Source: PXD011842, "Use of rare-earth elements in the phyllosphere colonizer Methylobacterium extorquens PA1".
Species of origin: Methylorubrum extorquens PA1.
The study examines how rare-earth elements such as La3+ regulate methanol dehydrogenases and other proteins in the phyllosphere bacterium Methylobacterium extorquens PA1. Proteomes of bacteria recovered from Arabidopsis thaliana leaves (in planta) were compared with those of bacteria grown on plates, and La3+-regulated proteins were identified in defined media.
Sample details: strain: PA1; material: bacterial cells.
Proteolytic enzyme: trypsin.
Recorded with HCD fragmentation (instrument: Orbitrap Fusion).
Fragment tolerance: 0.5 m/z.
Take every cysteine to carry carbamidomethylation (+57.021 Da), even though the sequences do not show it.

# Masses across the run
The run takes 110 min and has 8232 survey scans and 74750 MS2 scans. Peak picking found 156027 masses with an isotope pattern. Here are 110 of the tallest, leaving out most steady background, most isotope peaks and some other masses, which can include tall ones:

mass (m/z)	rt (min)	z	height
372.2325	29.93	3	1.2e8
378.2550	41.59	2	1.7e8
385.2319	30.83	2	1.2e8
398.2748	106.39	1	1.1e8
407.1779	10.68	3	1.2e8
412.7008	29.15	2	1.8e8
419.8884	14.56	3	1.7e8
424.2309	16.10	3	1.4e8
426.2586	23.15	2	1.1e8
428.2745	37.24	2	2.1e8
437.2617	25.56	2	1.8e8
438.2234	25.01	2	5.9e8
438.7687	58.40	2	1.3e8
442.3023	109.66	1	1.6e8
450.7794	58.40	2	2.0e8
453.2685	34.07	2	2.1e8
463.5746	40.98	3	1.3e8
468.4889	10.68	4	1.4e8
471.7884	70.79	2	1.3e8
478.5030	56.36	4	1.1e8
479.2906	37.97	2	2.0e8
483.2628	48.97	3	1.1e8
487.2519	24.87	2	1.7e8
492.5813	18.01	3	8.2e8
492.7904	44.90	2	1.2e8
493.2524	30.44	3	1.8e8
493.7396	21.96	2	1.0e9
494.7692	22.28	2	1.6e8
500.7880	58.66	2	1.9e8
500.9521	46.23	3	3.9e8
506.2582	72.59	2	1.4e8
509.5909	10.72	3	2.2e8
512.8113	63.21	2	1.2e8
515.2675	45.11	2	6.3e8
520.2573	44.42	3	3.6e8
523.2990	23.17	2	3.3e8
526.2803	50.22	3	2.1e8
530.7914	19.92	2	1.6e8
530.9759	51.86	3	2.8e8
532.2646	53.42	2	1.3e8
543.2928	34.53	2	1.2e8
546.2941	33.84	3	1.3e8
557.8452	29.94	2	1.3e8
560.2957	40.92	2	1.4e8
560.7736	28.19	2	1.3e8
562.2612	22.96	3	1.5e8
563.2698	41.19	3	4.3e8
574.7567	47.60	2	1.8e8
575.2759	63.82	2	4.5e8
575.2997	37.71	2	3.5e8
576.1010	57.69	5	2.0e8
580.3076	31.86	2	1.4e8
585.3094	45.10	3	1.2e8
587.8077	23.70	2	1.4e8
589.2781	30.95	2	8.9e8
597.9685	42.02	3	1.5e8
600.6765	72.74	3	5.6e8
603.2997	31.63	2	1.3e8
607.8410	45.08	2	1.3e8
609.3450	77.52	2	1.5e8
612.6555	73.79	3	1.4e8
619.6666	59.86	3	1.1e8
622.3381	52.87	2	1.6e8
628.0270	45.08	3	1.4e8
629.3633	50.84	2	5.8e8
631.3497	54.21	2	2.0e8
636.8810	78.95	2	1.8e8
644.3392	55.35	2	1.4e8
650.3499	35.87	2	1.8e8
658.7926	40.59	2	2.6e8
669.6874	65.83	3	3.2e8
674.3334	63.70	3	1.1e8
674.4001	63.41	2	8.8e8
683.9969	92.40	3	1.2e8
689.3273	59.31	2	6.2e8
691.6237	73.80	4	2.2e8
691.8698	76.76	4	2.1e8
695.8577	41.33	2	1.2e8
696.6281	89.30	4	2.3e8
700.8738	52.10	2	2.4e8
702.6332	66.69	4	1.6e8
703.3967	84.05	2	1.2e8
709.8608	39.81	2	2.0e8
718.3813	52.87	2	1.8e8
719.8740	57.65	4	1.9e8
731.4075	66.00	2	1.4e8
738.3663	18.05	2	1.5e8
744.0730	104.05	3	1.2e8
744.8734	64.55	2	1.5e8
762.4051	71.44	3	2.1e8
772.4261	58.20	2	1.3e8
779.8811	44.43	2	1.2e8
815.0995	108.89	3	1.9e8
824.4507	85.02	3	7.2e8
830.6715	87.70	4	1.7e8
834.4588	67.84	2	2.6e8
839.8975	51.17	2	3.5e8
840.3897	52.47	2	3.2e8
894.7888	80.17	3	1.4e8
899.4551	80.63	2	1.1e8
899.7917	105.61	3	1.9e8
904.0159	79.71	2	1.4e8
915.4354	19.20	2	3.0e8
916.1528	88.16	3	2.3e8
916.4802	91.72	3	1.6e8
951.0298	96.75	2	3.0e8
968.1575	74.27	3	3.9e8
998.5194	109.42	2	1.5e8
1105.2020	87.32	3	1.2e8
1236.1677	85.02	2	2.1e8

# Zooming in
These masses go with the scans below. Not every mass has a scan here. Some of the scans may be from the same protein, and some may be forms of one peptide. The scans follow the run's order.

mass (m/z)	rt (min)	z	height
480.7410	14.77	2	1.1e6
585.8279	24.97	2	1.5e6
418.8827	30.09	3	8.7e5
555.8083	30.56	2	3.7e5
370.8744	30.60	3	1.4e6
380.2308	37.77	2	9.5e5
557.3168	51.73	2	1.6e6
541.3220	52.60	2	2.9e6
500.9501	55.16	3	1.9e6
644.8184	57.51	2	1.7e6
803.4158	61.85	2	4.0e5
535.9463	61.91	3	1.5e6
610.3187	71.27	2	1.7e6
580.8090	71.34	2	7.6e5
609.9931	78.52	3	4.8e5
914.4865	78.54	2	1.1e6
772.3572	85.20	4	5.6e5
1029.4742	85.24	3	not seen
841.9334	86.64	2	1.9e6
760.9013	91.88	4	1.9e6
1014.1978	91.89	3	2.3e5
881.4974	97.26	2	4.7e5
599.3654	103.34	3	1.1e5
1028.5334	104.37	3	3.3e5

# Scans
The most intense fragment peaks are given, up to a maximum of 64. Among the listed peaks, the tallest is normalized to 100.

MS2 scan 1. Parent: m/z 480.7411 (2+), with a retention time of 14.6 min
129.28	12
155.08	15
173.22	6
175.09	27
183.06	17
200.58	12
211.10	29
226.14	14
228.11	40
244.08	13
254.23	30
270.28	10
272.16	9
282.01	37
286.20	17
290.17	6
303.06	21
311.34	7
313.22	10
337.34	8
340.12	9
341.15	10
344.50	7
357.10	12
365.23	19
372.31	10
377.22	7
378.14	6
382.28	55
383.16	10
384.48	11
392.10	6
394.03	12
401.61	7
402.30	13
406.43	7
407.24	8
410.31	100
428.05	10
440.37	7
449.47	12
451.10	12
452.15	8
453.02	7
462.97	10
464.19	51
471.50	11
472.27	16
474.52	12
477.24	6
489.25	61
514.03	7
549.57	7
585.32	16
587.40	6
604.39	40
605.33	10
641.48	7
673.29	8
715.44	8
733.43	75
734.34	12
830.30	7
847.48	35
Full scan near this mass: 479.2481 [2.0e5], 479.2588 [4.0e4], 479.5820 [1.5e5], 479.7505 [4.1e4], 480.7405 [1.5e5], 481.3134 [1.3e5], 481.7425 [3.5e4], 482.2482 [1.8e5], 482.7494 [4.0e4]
Peak assignments: y6+ at 733.43, y4+ at 489.25, y5+ at 604.39, b2+ at 228.11, y7+ at 847.48, b2-NH3+ at 211.10, y1+ at 175.09, y2+ at 303.06, y2-NH3+ at 286.20, y3+ at 402.30, y6+ iso1 at 734.34, b3+ at 357.10, y5+ iso1 at 605.33, b3-NH3+ at 340.12, y6-H2O+ at 715.44, b6-NH3+ at 641.48, y7-NH3+ at 830.30, y5-NH3+ at 587.40
Candidate: LNEDSVQR
Estimated probability: 0.99
From: exopolyphosphatase (ppx, A0AAX3WMN5, Methylorubrum extorquens)

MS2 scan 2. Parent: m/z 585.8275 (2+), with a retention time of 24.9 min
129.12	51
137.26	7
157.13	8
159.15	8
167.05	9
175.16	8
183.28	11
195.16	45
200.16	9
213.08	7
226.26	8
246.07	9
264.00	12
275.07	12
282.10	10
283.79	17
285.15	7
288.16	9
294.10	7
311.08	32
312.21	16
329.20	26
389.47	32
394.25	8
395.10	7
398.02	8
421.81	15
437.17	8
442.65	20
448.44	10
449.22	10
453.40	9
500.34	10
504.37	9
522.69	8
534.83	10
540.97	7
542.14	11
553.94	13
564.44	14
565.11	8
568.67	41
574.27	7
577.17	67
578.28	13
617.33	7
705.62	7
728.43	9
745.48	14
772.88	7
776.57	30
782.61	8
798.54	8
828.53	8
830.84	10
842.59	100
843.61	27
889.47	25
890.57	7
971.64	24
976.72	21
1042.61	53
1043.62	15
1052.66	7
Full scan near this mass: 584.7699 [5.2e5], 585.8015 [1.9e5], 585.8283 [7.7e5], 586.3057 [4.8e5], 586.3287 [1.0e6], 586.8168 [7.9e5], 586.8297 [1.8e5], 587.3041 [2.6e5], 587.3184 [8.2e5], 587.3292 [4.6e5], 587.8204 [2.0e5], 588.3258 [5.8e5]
Peak assignments: y7+ at 842.59, p-H2O++ at 577.17, y9+ at 1042.61, b3-H2O+ at 311.08, y3+ at 389.47, y7+ iso1 at 843.61, b3+ at 329.20, y8+ at 971.64, y9+ iso1 at 1043.62, y7++ at 421.81, y6+ at 745.48, b2-NH3+ at 183.28, b2+ at 200.16, y4+ at 504.37, y2+ at 288.16, y6-NH3+ at 728.43, y1-H2O+ at 157.13, y1+ at 175.16, b7+ at 782.61, y5+ at 617.33
Candidate: KAEPQLDTLR
Estimated probability: 0.99
From: exopolyphosphatase (ppx, A0AAX3WMN5, Methylorubrum extorquens)

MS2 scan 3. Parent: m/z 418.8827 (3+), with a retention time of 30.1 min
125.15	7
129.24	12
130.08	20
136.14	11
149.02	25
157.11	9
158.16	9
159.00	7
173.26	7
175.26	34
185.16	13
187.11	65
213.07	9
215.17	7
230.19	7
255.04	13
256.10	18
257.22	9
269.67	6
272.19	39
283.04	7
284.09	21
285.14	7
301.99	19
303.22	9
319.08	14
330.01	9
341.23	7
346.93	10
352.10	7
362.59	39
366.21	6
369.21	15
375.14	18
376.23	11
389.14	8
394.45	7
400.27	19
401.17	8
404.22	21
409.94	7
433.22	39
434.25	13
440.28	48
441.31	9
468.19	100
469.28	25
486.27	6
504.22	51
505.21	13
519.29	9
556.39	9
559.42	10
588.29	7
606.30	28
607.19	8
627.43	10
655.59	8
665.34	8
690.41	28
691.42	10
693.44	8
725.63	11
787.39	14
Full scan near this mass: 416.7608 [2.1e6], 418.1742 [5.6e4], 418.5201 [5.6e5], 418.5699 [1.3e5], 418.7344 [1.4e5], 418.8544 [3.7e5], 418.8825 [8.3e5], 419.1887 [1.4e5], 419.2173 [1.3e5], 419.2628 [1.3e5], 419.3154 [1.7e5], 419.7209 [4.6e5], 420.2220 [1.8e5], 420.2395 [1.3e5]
Peak assignments: b4+ at 468.19, y5+ at 504.22, b8++ at 440.28, y4+ at 433.22, b2+ at 272.19, y1+ at 175.26, y6+ at 690.41, b4+ iso1 at 469.28, b3+ at 369.21, y7+ at 787.39, y4+ iso1 at 434.25, y5+ iso1 at 505.21, b3++ at 185.16, y6+ iso1 at 691.42, y1-H2O+ at 157.11, b3-NH3+ at 352.10, a3+ at 341.23, y7++ at 394.45, y5-H2O+ at 486.27
Candidate: RDPVPWAGSNR
Estimated probability: 0.99
From: Putative transcriptional regulator, Crp/Fnr family (Modular protein) (TK0001_2090, A0A2N9AN26, Methylorubrum extorquens)

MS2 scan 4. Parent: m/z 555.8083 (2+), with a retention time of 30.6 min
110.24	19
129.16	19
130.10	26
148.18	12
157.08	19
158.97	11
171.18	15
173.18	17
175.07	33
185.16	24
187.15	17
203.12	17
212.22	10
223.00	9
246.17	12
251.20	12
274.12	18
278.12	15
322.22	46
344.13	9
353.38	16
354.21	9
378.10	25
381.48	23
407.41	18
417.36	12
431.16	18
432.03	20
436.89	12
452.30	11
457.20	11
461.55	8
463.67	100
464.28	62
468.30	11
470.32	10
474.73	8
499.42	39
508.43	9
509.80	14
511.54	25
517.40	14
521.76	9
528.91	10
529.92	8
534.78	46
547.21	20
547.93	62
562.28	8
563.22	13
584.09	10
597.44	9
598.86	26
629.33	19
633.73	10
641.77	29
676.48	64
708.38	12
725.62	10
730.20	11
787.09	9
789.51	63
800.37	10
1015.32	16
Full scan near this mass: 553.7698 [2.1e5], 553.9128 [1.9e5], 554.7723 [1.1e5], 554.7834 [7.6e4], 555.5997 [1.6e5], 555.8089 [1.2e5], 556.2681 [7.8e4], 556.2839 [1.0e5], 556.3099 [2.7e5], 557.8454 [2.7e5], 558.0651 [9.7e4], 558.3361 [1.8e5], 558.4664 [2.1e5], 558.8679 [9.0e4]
Peak assignments: y7++ at 463.67, y5+ at 676.48, y6+ at 789.51, b3+ at 322.22, y8++ at 499.42, y1+ at 175.07, b2+ at 185.16, immonium H at 110.24, a2+ or y1-H2O+ at 157.08, y2+ at 274.12, y4+ at 563.22, b4-H2O+ at 417.36, b6+ at 708.38
Candidate: IAHLICEVR
Estimated probability: 0.99
From: Putative transcriptional regulator, Crp/Fnr family (Modular protein) (TK0001_2090, A0A2N9AN26, Methylorubrum extorquens)

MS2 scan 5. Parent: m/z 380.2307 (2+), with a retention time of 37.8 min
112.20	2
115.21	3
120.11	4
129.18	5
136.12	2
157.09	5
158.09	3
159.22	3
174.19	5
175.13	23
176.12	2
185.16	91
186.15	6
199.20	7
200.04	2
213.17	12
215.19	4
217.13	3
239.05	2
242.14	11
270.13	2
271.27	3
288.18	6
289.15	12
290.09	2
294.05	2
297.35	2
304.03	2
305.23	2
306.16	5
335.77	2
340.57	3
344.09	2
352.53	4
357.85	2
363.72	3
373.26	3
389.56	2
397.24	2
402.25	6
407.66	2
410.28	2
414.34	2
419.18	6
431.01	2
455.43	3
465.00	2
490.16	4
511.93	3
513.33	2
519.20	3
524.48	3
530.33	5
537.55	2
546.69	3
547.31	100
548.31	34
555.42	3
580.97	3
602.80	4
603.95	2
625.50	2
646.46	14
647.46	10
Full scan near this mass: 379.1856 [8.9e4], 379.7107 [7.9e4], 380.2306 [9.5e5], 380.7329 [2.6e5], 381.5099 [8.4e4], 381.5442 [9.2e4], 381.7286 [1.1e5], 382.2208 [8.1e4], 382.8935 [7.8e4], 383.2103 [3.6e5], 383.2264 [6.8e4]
Peak assignments: y5+ at 547.31, a2+ at 185.16, y5+ iso1 at 548.31, y1+ at 175.13, y6+ at 646.46, y2-NH3+ at 289.15, b2+ at 213.17, a3+ at 242.14, y2-H2O+ at 288.18, y3+ at 419.18, y3-NH3+ at 402.25, y2+ at 306.16, y1-H2O+ at 157.09, b3+ at 270.13
Candidate: LVGALMR
Estimated probability: 0.99
From: exopolyphosphatase (ppx, A0AAX3WMN5, Methylorubrum extorquens)

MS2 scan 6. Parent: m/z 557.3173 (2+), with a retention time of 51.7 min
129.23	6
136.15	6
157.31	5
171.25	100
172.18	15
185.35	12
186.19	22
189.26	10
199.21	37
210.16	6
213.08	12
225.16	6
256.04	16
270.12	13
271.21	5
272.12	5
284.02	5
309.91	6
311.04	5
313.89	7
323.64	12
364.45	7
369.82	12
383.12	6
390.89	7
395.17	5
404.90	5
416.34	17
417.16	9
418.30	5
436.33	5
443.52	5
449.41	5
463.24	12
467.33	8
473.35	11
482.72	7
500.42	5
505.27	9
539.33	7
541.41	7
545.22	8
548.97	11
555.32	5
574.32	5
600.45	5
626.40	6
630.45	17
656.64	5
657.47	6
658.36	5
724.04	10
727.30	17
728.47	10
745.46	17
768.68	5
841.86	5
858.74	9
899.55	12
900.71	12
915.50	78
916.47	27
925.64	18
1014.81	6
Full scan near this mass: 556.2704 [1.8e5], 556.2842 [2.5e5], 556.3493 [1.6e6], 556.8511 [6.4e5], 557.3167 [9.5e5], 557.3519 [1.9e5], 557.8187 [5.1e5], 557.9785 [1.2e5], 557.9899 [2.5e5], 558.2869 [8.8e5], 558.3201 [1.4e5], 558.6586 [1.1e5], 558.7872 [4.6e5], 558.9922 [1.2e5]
Peak assignments: a2+ at 171.25, y9+ at 915.50, b2+ at 199.21, y9+ iso1 at 916.47, b9+ at 925.64, y7+ at 745.46, y6+ at 630.45, b3+ at 256.04, y2+ at 189.26, y8+ at 858.74, b6+ at 541.41, y10+ at 1014.81, y5-H2O+ at 555.32
Candidate: VVGLDGRVEVA
Estimated probability: 0.99
From: exopolyphosphatase (ppx, A0AAX3WMN5, Methylorubrum extorquens)

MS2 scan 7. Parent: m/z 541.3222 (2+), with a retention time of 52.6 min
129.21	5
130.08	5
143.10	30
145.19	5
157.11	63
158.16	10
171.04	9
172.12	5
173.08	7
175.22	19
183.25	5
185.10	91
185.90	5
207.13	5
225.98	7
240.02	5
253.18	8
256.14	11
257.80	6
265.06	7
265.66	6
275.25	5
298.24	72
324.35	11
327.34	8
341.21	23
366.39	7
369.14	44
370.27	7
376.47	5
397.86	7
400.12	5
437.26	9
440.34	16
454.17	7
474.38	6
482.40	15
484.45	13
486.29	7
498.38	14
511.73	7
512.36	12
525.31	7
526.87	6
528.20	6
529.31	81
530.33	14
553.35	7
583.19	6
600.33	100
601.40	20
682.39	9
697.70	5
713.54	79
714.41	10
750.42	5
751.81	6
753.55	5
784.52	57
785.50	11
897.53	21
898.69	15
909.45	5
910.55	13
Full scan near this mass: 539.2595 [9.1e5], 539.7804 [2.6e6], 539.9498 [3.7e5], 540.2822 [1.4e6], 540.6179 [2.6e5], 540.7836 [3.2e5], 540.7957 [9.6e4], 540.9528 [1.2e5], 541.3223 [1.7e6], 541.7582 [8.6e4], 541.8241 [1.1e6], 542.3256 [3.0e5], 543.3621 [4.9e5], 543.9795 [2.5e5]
Peak assignments: y5+ at 600.33, b2+ at 185.10, y4+ at 529.31, y6+ at 713.54, b3+ at 298.24, a2+ or y1-H2O+ at 157.11, y7+ at 784.52, b4+ at 369.14, a4+ at 341.21, y8+ at 897.53, y5+ iso1 at 601.40, y1+ at 175.22, y8-H2O++ at 440.34, y8+ iso1 at 898.69, b5+ at 482.40, y4+ iso1 at 530.33, y4-NH3+ at 512.36, y7+ iso1 at 785.50, y6+ iso1 at 714.41, b6+ at 553.35, b4+ iso1 at 370.27
Candidate: ALLALAPQER
Estimated probability: 0.99
From: Putative transcriptional regulator, Crp/Fnr family (Modular protein) (TK0001_2090, A0A2N9AN26, Methylorubrum extorquens)

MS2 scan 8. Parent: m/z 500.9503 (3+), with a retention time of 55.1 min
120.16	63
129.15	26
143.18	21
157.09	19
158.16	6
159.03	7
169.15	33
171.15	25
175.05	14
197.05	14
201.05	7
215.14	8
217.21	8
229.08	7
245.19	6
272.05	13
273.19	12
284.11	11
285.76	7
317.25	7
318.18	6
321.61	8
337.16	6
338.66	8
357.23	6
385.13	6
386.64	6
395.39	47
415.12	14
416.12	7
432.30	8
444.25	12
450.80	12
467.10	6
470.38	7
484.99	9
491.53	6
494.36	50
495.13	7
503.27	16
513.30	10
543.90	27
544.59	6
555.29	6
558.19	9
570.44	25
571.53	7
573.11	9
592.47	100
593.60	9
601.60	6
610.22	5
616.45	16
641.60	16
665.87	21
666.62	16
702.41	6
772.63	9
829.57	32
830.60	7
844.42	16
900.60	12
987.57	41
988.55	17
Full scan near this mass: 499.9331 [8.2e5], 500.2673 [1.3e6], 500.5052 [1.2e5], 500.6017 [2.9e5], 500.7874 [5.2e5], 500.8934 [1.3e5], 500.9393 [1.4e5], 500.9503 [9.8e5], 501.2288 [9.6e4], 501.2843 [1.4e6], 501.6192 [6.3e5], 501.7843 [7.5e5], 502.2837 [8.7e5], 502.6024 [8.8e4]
Peak assignments: y12++ at 592.47, immonium F at 120.16, y10++ at 494.36, y12+++ at 395.39, y10+ at 987.57, y8+ at 829.57, b2+ at 171.15, y5+ at 570.44, a2+ at 143.18, y13++ at 665.87, y1-H2O+ at 157.09, y1+ at 175.05, y9+ at 900.60, y9++ at 450.80, y4+ at 513.30, y7+ at 772.63, y5+ iso1 at 571.53, y5++ at 285.76, y8+ iso1 at 830.60
Candidate: VAFPVSAGMAGPLKR
Estimated probability: 0.99
From: exopolyphosphatase (ppx, A0AAX3WMN5, Methylorubrum extorquens)

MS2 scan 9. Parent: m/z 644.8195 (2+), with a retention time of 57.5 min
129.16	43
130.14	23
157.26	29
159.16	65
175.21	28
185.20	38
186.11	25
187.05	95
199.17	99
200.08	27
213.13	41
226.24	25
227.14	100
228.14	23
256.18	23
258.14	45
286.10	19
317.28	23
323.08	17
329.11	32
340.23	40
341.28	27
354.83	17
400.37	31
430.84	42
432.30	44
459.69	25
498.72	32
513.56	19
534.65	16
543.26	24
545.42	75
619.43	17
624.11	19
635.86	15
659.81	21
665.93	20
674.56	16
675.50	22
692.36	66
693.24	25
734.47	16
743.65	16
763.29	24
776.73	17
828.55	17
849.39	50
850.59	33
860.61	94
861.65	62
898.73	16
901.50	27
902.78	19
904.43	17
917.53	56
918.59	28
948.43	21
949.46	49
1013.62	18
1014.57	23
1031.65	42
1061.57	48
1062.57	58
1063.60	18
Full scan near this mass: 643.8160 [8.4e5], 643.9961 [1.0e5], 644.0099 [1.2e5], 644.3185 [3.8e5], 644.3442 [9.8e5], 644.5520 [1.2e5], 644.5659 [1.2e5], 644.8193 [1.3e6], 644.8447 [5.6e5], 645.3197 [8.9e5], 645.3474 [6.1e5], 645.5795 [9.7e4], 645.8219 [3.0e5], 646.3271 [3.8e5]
Peak assignments: b2+ at 187.05, y8+ at 860.61, y5+ at 545.42, y6+ at 692.36, a2+ at 159.16, y8+ iso1 at 861.65, y9+ at 917.53, b3+ at 258.14, y4+ at 432.30, y10+ at 1031.65, y8++ at 430.84, y1-H2O+ at 157.26, y9+ iso1 at 918.59, y1+ at 175.21, y6+ iso1 at 693.24, y7+ at 763.29, y10-NH3+ at 1014.57, y3+ at 317.28, y10-H2O+ at 1013.62, p-H2O++ at 635.86
Candidate: DAANGPAFLDAAR
Estimated probability: 0.99
From: exopolyphosphatase (ppx, A0AAX3WMN5, Methylorubrum extorquens)

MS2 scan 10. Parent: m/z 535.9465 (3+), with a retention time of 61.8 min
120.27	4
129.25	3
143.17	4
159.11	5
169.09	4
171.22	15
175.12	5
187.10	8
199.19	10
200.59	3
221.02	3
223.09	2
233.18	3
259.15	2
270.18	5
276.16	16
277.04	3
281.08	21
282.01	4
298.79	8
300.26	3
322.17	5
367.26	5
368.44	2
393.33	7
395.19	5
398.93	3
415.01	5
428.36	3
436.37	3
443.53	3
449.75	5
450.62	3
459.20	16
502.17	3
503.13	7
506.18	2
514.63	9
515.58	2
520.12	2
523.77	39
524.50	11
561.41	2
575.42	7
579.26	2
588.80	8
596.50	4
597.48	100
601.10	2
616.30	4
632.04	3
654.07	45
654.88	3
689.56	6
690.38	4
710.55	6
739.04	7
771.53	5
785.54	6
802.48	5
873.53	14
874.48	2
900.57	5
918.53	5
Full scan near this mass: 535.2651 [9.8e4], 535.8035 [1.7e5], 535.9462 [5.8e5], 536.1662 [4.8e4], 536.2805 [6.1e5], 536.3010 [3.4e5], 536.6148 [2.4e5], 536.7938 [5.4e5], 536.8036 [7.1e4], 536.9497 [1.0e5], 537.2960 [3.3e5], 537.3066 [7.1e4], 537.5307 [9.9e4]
Peak assignments: y9++ at 597.48, y10++ at 654.07, y4++ or b5++ at 281.08, y2+ at 276.16, y7++ at 459.20, b2+ at 187.10, y12++ at 739.04, y11++ at 710.55, y1+ at 175.12, a2+ at 159.11, b2-H2O+ at 169.09, b3+ at 300.26, y4+ at 561.41
Candidate: EGLLFEQLDRETR
Estimated probability: 0.99
From: exopolyphosphatase (ppx, A0AAX3WMN5, Methylorubrum extorquens)

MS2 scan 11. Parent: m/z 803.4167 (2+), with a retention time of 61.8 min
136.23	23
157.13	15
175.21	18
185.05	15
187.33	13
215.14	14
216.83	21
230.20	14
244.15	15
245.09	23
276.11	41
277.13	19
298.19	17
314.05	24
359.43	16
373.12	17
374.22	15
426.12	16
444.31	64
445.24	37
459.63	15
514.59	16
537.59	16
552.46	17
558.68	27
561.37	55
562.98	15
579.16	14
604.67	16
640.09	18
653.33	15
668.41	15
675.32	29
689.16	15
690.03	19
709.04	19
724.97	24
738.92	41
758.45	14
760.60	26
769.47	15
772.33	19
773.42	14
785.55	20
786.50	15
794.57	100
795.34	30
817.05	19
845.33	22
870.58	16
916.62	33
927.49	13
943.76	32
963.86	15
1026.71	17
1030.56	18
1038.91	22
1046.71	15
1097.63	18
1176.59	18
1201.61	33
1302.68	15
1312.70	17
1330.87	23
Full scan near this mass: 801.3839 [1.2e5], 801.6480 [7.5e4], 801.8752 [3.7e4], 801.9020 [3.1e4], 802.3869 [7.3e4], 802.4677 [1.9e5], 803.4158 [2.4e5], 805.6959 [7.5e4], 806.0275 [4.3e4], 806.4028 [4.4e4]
The same neutral mass as scan 10, at another charge and at about the same time. Shared peaks include scan 10's y1+, y2+, y4+ and y12++.
Peak assignments: p-H2O++ at 794.57, y4+ at 561.37, y2+ at 276.11, y12++ at 738.92, b10+ at 1201.61, y6-NH3+ at 772.33, y1+ at 175.21, y9-NH3+ at 1176.59, b11-H2O+ at 1312.70, b6+ at 689.16, y1-H2O+ at 157.13, y8+ at 1046.71
Candidate: EGLLFEQLDRETR
Estimated probability: 0.98
From: exopolyphosphatase (ppx, A0AAX3WMN5, Methylorubrum extorquens)

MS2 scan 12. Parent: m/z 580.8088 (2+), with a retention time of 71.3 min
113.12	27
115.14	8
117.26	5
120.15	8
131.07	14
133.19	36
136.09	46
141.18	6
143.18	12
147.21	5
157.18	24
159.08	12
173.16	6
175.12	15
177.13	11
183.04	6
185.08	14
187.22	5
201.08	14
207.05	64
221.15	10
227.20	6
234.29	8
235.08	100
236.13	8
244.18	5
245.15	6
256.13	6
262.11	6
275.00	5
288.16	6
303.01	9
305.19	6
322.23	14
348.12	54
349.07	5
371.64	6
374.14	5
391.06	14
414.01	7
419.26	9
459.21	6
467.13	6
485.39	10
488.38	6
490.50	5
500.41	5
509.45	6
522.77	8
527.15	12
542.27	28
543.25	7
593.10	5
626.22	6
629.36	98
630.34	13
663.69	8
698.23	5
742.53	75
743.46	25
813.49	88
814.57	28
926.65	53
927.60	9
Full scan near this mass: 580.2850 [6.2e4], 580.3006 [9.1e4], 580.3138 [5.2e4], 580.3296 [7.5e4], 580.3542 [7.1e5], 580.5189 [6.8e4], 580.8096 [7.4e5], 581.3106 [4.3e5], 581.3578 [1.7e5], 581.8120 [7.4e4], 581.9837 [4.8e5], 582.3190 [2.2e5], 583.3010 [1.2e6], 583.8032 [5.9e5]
Peak assignments: b2+ at 235.08, y5+ at 629.36, y7+ at 813.49, y6+ at 742.53, a2+ at 207.05, b3+ at 348.12, y8+ at 926.65, immonium Y at 136.09, y4+ at 542.27, y7+ iso1 at 814.57, y6+ iso1 at 743.46, y1-H2O+ at 157.18, y1+ at 175.12, y2+ at 322.23, y5+ iso1 at 630.34, y3+ at 485.39, y8+ iso1 at 927.60, b4+ at 419.26, immonium F at 120.15, y4+ iso1 at 543.25, y2-NH3+ at 305.19
Candidate: AYLALSGYFR
Estimated probability: 0.99
From: exopolyphosphatase (ppx, A0AAX3WMN5, Methylorubrum extorquens)

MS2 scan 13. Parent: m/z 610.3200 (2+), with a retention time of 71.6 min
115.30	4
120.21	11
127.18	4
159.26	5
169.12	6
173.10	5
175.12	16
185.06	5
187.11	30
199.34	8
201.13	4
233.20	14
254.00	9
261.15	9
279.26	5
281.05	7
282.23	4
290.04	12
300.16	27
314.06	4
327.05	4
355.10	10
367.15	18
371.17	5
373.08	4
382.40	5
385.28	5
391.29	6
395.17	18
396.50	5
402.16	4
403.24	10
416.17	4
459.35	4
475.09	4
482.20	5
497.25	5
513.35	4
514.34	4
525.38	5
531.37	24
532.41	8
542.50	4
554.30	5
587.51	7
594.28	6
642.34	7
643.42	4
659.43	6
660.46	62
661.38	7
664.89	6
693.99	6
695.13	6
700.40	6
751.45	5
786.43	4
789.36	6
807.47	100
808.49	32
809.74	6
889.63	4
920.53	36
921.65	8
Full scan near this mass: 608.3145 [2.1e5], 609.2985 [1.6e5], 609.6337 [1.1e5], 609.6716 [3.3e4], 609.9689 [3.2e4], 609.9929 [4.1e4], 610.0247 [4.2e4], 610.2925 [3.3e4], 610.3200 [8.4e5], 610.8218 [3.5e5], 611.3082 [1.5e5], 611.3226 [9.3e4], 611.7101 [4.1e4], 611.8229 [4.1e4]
Compared with scan 10, this peptide measures about 386.19 Da lighter. Recurring here: that scan's b2+, b3+ and y1+.
Peak assignments: y6+ at 807.47, y5+ at 660.46, y7+ at 920.53, y6+ iso1 at 808.49, b2+ at 187.11, b3+ at 300.16, y4+ at 531.37, b4-H2O+ at 395.17, y1+ at 175.12, y2+ at 290.04, immonium F at 120.21, y3+ at 403.24, y7+ iso1 at 921.65, y5-H2O+ at 642.34, b2-H2O+ at 169.12, y4-NH3+ at 514.34, y4-H2O+ at 513.35
Candidate: EGLLFEQLDR
Estimated probability: 0.99
From: exopolyphosphatase (ppx, A0AAX3WMN5, Methylorubrum extorquens)

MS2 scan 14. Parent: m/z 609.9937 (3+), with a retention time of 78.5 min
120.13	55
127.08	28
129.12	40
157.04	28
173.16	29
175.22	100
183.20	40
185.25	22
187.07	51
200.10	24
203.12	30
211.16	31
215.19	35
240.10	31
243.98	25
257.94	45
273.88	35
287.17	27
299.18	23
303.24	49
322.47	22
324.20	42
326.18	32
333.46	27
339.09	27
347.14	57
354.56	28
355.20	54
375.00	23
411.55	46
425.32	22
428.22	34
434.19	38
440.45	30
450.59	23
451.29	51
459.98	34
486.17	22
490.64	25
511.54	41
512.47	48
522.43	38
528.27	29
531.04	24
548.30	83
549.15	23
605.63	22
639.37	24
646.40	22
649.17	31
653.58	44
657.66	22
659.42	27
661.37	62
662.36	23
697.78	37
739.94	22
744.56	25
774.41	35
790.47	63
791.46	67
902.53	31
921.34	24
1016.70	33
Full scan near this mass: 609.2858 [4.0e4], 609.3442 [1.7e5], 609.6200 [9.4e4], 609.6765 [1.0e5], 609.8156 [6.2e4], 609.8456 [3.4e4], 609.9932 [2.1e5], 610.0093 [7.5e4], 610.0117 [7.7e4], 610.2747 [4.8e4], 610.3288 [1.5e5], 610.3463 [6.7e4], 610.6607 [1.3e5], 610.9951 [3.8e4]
Peak assignments: y1+ at 175.22, y4+ at 548.30, y6+ at 790.47, y5+ at 661.37, y2+ at 303.24, b6+ at 653.58, y3+ at 434.19, b13++ at 697.78, b2+ at 215.19, y4+ iso1 at 549.15, y5+ iso1 at 662.36
Candidate: LTDPLIVSAQELNMQR
Estimated probability: 0.99
From: exopolyphosphatase (ppx, A0AAX3WMN5, Methylorubrum extorquens)

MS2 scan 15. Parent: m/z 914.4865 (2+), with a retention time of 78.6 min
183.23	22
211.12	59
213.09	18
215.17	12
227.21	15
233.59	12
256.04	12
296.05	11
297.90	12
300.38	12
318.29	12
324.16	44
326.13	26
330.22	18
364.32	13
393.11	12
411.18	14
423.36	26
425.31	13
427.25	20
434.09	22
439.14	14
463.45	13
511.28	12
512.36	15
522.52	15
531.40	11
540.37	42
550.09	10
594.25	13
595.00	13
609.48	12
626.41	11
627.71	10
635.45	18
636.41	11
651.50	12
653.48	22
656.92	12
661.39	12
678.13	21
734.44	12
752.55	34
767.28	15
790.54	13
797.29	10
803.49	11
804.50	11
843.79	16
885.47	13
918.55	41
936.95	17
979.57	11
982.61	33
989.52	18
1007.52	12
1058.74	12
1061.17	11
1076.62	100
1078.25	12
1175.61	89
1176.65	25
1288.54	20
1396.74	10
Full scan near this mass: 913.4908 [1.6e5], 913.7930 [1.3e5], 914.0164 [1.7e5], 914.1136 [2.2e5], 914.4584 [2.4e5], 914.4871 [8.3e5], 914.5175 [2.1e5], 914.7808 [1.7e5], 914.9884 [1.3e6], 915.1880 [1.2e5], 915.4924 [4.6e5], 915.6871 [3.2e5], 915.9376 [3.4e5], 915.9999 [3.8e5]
The same neutral mass as scan 14, at another charge and at about the same time. Shared peaks include that scan's b2+, b6+, y5+ and y6+.
Peak assignments: y9+ at 1076.62, y10+ at 1175.61, b5+ at 540.37, y7+ at 918.55, b7+ at 752.55, y10+ iso1 at 1176.65, b6+ at 653.48, b4+ at 427.25, b3+ at 330.22, y8+ at 989.52, b6-H2O+ at 635.45, a5+ at 512.36, y6+ at 790.54, b7-H2O+ at 734.44, y5+ at 661.39, b2+ at 215.17
Candidate: LTDPLIVSAQELNMQR
Estimated probability: 0.99
From: exopolyphosphatase (ppx, A0AAX3WMN5, Methylorubrum extorquens)

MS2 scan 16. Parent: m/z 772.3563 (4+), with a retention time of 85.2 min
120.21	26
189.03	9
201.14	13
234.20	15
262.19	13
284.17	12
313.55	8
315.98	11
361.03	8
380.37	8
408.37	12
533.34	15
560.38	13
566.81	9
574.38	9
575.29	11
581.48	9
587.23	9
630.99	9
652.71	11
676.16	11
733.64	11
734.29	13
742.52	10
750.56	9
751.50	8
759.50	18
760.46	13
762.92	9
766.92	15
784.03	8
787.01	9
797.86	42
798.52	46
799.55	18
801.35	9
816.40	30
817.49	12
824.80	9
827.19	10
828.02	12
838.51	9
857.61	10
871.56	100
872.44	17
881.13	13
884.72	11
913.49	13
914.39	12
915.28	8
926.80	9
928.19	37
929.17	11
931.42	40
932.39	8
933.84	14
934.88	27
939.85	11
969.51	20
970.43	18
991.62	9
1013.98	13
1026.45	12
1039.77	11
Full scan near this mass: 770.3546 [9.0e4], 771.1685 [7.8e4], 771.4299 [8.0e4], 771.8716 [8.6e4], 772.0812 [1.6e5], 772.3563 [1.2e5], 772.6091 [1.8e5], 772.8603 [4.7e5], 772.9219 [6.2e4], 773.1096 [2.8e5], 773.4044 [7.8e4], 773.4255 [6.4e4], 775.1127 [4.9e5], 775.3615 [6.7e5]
Peak assignments: b15++ at 871.56, b14++ at 797.86, y9+ at 931.42, b16++ at 928.19, y8+ at 816.40, immonium F at 120.21, y7+ at 759.50, y5+ at 533.34, y8+ iso1 at 817.49, y23+++ at 884.72, y7++ at 380.37, y9+ iso1 at 932.39
Candidate: SPGHGDELRDWTDQFITSLDGPETAGER
Estimated probability: 0.90
From: exopolyphosphatase (ppx, A0AAX3WMN5, Methylorubrum extorquens)

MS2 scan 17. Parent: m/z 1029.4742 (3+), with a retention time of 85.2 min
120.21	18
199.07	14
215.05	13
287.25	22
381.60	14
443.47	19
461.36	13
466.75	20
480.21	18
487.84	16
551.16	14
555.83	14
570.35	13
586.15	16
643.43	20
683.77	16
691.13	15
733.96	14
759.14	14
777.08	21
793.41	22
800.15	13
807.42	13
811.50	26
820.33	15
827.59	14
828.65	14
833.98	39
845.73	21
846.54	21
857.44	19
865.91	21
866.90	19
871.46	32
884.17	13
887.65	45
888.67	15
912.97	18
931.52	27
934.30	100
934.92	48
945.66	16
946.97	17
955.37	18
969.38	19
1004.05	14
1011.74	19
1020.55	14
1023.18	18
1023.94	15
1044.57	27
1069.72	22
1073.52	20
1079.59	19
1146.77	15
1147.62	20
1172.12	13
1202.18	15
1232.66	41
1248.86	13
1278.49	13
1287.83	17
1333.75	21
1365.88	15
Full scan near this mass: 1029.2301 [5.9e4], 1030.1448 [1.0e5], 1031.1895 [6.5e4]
Peak assignments: y12+ at 1232.66, b15++ at 871.46, y9+ at 931.52, y10+ at 1044.57, y19++ or b19-H2O++ at 1069.72, y2-NH3+ at 287.25, b8+ at 793.41, b21+++ at 777.08, b12-H2O+ at 1333.75, y20++ at 1147.62, immonium F at 120.21, b6+ at 551.16, b13++ at 733.96
Candidate: SPGHGDELRDWTDQFITSLDGPETAGER
Estimated probability: 0.90
From: exopolyphosphatase (ppx, A0AAX3WMN5, Methylorubrum extorquens)

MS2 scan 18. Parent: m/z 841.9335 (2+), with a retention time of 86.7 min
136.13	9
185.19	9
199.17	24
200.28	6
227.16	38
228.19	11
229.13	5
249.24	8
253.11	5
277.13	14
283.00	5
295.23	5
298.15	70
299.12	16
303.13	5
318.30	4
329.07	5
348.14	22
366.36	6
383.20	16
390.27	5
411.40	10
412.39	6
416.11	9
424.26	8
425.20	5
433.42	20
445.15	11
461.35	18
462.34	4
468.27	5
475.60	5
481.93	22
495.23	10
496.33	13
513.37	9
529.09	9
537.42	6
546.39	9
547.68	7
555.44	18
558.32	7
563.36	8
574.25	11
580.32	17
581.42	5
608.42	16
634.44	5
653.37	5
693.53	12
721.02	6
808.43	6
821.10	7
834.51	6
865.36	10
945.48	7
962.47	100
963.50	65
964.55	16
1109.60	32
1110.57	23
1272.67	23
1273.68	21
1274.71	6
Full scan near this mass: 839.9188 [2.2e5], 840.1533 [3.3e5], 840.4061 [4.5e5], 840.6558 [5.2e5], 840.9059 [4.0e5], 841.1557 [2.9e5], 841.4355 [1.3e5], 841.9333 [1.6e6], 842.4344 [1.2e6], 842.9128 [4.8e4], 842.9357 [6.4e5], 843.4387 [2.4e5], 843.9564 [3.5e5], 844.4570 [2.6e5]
Peak assignments: y9+ at 962.47, b3+ at 298.15, y9+ iso1 at 963.50, b2+ at 227.16, y10+ at 1109.60, a2+ at 199.17, y10+ iso1 at 1110.57, y11+ at 1272.67, y9++ at 481.93, y11+ iso1 at 1273.68, y8++ at 433.42, y10++ at 555.44, y5+ at 580.32, a4+ at 383.20, b5+ at 574.25, b4+ at 411.40, y8+ at 865.36, a5+ at 546.39, immonium Y at 136.13, y5-NH3+ at 563.36, y8-H2O++ at 424.26, y9-NH3+ at 945.48, y7+ at 808.43, y5+ iso1 at 581.42
Candidate: ILALYFPGDLCSTGR
Estimated probability: 0.99
From: Putative transcriptional regulator, Crp/Fnr family (Modular protein) (TK0001_2090, A0A2N9AN26, Methylorubrum extorquens)

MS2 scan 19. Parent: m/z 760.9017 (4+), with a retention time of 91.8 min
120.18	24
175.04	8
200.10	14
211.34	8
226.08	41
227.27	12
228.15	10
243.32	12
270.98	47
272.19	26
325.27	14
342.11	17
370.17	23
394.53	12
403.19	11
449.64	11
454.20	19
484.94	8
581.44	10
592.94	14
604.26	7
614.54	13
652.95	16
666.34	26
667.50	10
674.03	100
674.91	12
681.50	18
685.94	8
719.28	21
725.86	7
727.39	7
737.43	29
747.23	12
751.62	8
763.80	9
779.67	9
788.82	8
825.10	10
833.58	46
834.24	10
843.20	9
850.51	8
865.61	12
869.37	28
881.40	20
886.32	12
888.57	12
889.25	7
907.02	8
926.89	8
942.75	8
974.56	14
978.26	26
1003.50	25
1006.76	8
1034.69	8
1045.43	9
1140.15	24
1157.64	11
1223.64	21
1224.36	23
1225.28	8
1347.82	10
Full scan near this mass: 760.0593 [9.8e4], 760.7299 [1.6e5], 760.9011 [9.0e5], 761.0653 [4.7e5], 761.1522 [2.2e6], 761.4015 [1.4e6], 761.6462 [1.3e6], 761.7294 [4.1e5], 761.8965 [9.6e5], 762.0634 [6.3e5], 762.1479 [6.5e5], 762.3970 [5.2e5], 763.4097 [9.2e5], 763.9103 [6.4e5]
Peak assignments: y12++ at 674.03, b4+ at 270.98, y15++ at 833.58, y16++ at 869.37, y18++ at 978.26, y6+ at 666.34, immonium F at 120.18, b5+ at 370.17, y23++ at 1223.64, y4+ at 454.20, b3+ at 200.10, b13+ at 1157.64, y6+ iso1 at 667.50, y1+ at 175.04, y19++ at 1034.69, b21++ at 1006.76, y17++ at 942.75
Candidate: GAAAVPQPAPLIAFAGFDPGYLHLPDHAAR
Estimated probability: 0.99
From: Putative transcriptional regulator, Crp/Fnr family (Modular protein) (TK0001_2090, A0A2N9AN26, Methylorubrum extorquens)

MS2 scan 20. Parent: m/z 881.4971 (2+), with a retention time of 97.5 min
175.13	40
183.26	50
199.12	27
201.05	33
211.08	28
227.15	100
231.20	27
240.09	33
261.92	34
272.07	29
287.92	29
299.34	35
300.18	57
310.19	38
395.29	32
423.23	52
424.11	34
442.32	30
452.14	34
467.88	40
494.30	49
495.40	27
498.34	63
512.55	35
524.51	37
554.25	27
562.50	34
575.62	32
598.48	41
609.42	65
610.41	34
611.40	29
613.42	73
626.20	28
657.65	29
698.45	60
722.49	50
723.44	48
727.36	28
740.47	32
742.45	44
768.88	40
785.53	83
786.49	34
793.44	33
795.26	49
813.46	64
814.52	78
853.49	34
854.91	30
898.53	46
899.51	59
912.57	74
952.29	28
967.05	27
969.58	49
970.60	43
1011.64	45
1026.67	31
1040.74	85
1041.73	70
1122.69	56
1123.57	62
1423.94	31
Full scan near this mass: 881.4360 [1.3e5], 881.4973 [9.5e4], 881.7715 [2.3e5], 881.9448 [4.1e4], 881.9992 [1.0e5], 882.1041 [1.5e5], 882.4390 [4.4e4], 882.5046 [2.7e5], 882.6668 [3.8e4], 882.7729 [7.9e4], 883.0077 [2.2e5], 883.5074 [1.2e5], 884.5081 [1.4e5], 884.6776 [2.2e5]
Peak assignments: y10+ at 1040.74, y7+ at 785.53, y10+ iso1 at 1041.73, b6+ at 609.42, y4+ at 498.34, y6+ at 698.45, b4+ at 423.23, a2+ at 183.26, b7+ at 722.49, y9+ at 969.58, b5+ at 494.30, y8+ at 898.53, y1+ at 175.13, b3+ at 310.19, b6+ iso1 at 610.41, y7+ iso1 at 786.49, b8+ at 793.44, y14++ at 727.36, b2+ at 211.08, y12-H2O++ at 626.20
Candidate: (pyro)-QVVIADIAALSTVHVSR
Estimated probability: 0.99
From: Putative transcriptional regulator, Crp/Fnr family (Modular protein) (TK0001_2090, A0A2N9AN26, Methylorubrum extorquens)

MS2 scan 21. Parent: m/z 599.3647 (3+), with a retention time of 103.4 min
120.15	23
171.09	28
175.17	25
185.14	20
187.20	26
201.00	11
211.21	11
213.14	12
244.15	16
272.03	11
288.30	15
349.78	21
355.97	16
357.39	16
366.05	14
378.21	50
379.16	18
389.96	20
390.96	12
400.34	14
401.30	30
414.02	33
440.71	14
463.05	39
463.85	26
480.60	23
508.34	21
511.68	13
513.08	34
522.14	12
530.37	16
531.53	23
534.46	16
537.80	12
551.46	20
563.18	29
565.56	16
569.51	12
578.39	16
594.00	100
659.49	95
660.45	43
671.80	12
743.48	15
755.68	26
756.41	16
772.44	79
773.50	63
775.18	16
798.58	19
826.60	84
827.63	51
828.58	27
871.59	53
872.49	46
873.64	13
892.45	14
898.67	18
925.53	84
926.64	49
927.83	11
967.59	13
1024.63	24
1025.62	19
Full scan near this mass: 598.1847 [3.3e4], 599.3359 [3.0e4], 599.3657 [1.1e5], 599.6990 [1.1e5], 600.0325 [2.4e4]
Peak assignments: y5+ at 659.49, b8+ at 826.60, b9+ at 925.53, y6+ at 772.44, y7+ at 871.59, b8+ iso1 at 827.63, b7++ at 378.21, b9+ iso1 at 926.64, y5+ iso1 at 660.45, b10++ at 513.08, b8++ at 414.02, y3+ at 401.30, y1+ at 175.17, b10+ at 1024.63, immonium F at 120.15, b6++ at 349.78, b5+ at 551.46, b10+ iso1 at 1025.62, y4+ at 530.37, b5-NH3+ at 534.46, y2+ at 288.30, b11++ at 569.51
Candidate: RPLLAFGAVVLEEIIR
Estimated probability: 0.99
From: exopolyphosphatase (ppx, A0AAX3WMN5, Methylorubrum extorquens)

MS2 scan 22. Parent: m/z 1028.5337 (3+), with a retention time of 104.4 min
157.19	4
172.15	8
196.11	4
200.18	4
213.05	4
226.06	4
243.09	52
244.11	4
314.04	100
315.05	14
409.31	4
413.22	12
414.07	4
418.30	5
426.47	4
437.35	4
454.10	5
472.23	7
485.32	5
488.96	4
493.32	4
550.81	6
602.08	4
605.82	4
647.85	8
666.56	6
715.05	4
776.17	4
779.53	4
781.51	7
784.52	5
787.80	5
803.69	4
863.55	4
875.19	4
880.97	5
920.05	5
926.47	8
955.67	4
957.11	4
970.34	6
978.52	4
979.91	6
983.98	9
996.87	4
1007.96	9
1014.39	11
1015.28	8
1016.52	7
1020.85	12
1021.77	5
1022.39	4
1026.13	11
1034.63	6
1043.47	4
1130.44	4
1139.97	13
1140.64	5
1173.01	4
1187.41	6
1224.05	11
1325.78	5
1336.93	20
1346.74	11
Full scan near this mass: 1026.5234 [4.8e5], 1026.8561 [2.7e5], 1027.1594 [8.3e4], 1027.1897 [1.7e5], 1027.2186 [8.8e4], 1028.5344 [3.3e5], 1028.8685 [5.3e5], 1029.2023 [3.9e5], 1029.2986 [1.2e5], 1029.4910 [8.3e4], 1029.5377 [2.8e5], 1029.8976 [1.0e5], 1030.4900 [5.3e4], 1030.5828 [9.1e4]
Peak assignments: b4+ at 314.04, b3+ at 243.09, y21++ at 1139.97, b5+ at 413.22, y12+ at 1346.74, y23++ at 1224.05, b2+ at 172.15, y19++ at 1034.63, b5+ iso1 at 414.07, y7+ at 779.53, y1-H2O+ at 157.19
Candidate: (carb)-GAAAVPQPAPLIAFAGFDPGYLHLPDHAAR
Estimated probability: 0.40
From: Putative transcriptional regulator, Crp/Fnr family (Modular protein) (TK0001_2090, A0A2N9AN26, Methylorubrum extorquens), if the peptide is right

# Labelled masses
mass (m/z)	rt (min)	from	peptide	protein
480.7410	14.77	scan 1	LNEDSVQR	ppx
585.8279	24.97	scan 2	KAEPQLDTLR	ppx
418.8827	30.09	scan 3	RDPVPWAGSNR	Putative transcriptional regulator, Crp/Fnr family (Modular protein) (A0A2N9AN26)
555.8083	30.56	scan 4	IAHLICEVR	Putative transcriptional regulator, Crp/Fnr family (Modular protein) (A0A2N9AN26)
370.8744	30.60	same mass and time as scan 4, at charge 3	IAHLICEVR	Putative transcriptional regulator, Crp/Fnr family (Modular protein) (A0A2N9AN26)
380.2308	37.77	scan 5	LVGALMR	ppx
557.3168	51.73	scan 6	VVGLDGRVEVA	ppx
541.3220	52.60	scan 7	ALLALAPQER	Putative transcriptional regulator, Crp/Fnr family (Modular protein) (A0A2N9AN26)
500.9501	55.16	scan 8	VAFPVSAGMAGPLKR	ppx
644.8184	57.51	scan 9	DAANGPAFLDAAR	ppx
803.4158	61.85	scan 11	EGLLFEQLDRETR	ppx
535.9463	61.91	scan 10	EGLLFEQLDRETR	ppx
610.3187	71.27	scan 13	EGLLFEQLDR	ppx
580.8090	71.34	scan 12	AYLALSGYFR	ppx
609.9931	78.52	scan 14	LTDPLIVSAQELNMQR	ppx
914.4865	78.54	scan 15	LTDPLIVSAQELNMQR	ppx
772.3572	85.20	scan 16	SPGHGDELRDWTDQFITSLDGPETAGER	ppx
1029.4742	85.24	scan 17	SPGHGDELRDWTDQFITSLDGPETAGER	ppx
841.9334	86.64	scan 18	ILALYFPGDLCSTGR	Putative transcriptional regulator, Crp/Fnr family (Modular protein) (A0A2N9AN26)
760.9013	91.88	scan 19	GAAAVPQPAPLIAFAGFDPGYLHLPDHAAR	Putative transcriptional regulator, Crp/Fnr family (Modular protein) (A0A2N9AN26)
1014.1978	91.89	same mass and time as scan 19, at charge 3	GAAAVPQPAPLIAFAGFDPGYLHLPDHAAR	Putative transcriptional regulator, Crp/Fnr family (Modular protein) (A0A2N9AN26)
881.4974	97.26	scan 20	(pyro)-QVVIADIAALSTVHVSR	Putative transcriptional regulator, Crp/Fnr family (Modular protein) (A0A2N9AN26)
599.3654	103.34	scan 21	RPLLAFGAVVLEEIIR	ppx
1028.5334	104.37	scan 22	(carb)-GAAAVPQPAPLIAFAGFDPGYLHLPDHAAR (only a guess)	Putative transcriptional regulator, Crp/Fnr family (Modular protein) (A0A2N9AN26), if the peptide is right

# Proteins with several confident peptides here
- Scans 1, 2, 5, 6, 8, 9, 10, 11, 12, 13, 14, 15, 16, 17 and 21: 12 peptides of exopolyphosphatase (ppx, A0AAX3WMN5, Methylorubrum extorquens). These scans cover residues 73-80, 110-122, 208-217, 282-297, 313-341, 344-371, 414-423, 450-471 and 507-517 of its 517 residues.
- Scans 3, 4, 7, 18, 19 and 20: 6 peptides of Putative transcriptional regulator, Crp/Fnr family (Modular protein) (TK0001_2090, A0A2N9AN26, Methylorubrum extorquens). These scans cover residues 32-41, 79-93, 159-167, 187-203, 219-248 and 259-269 of its 511 residues. Scan 22 may belong here too.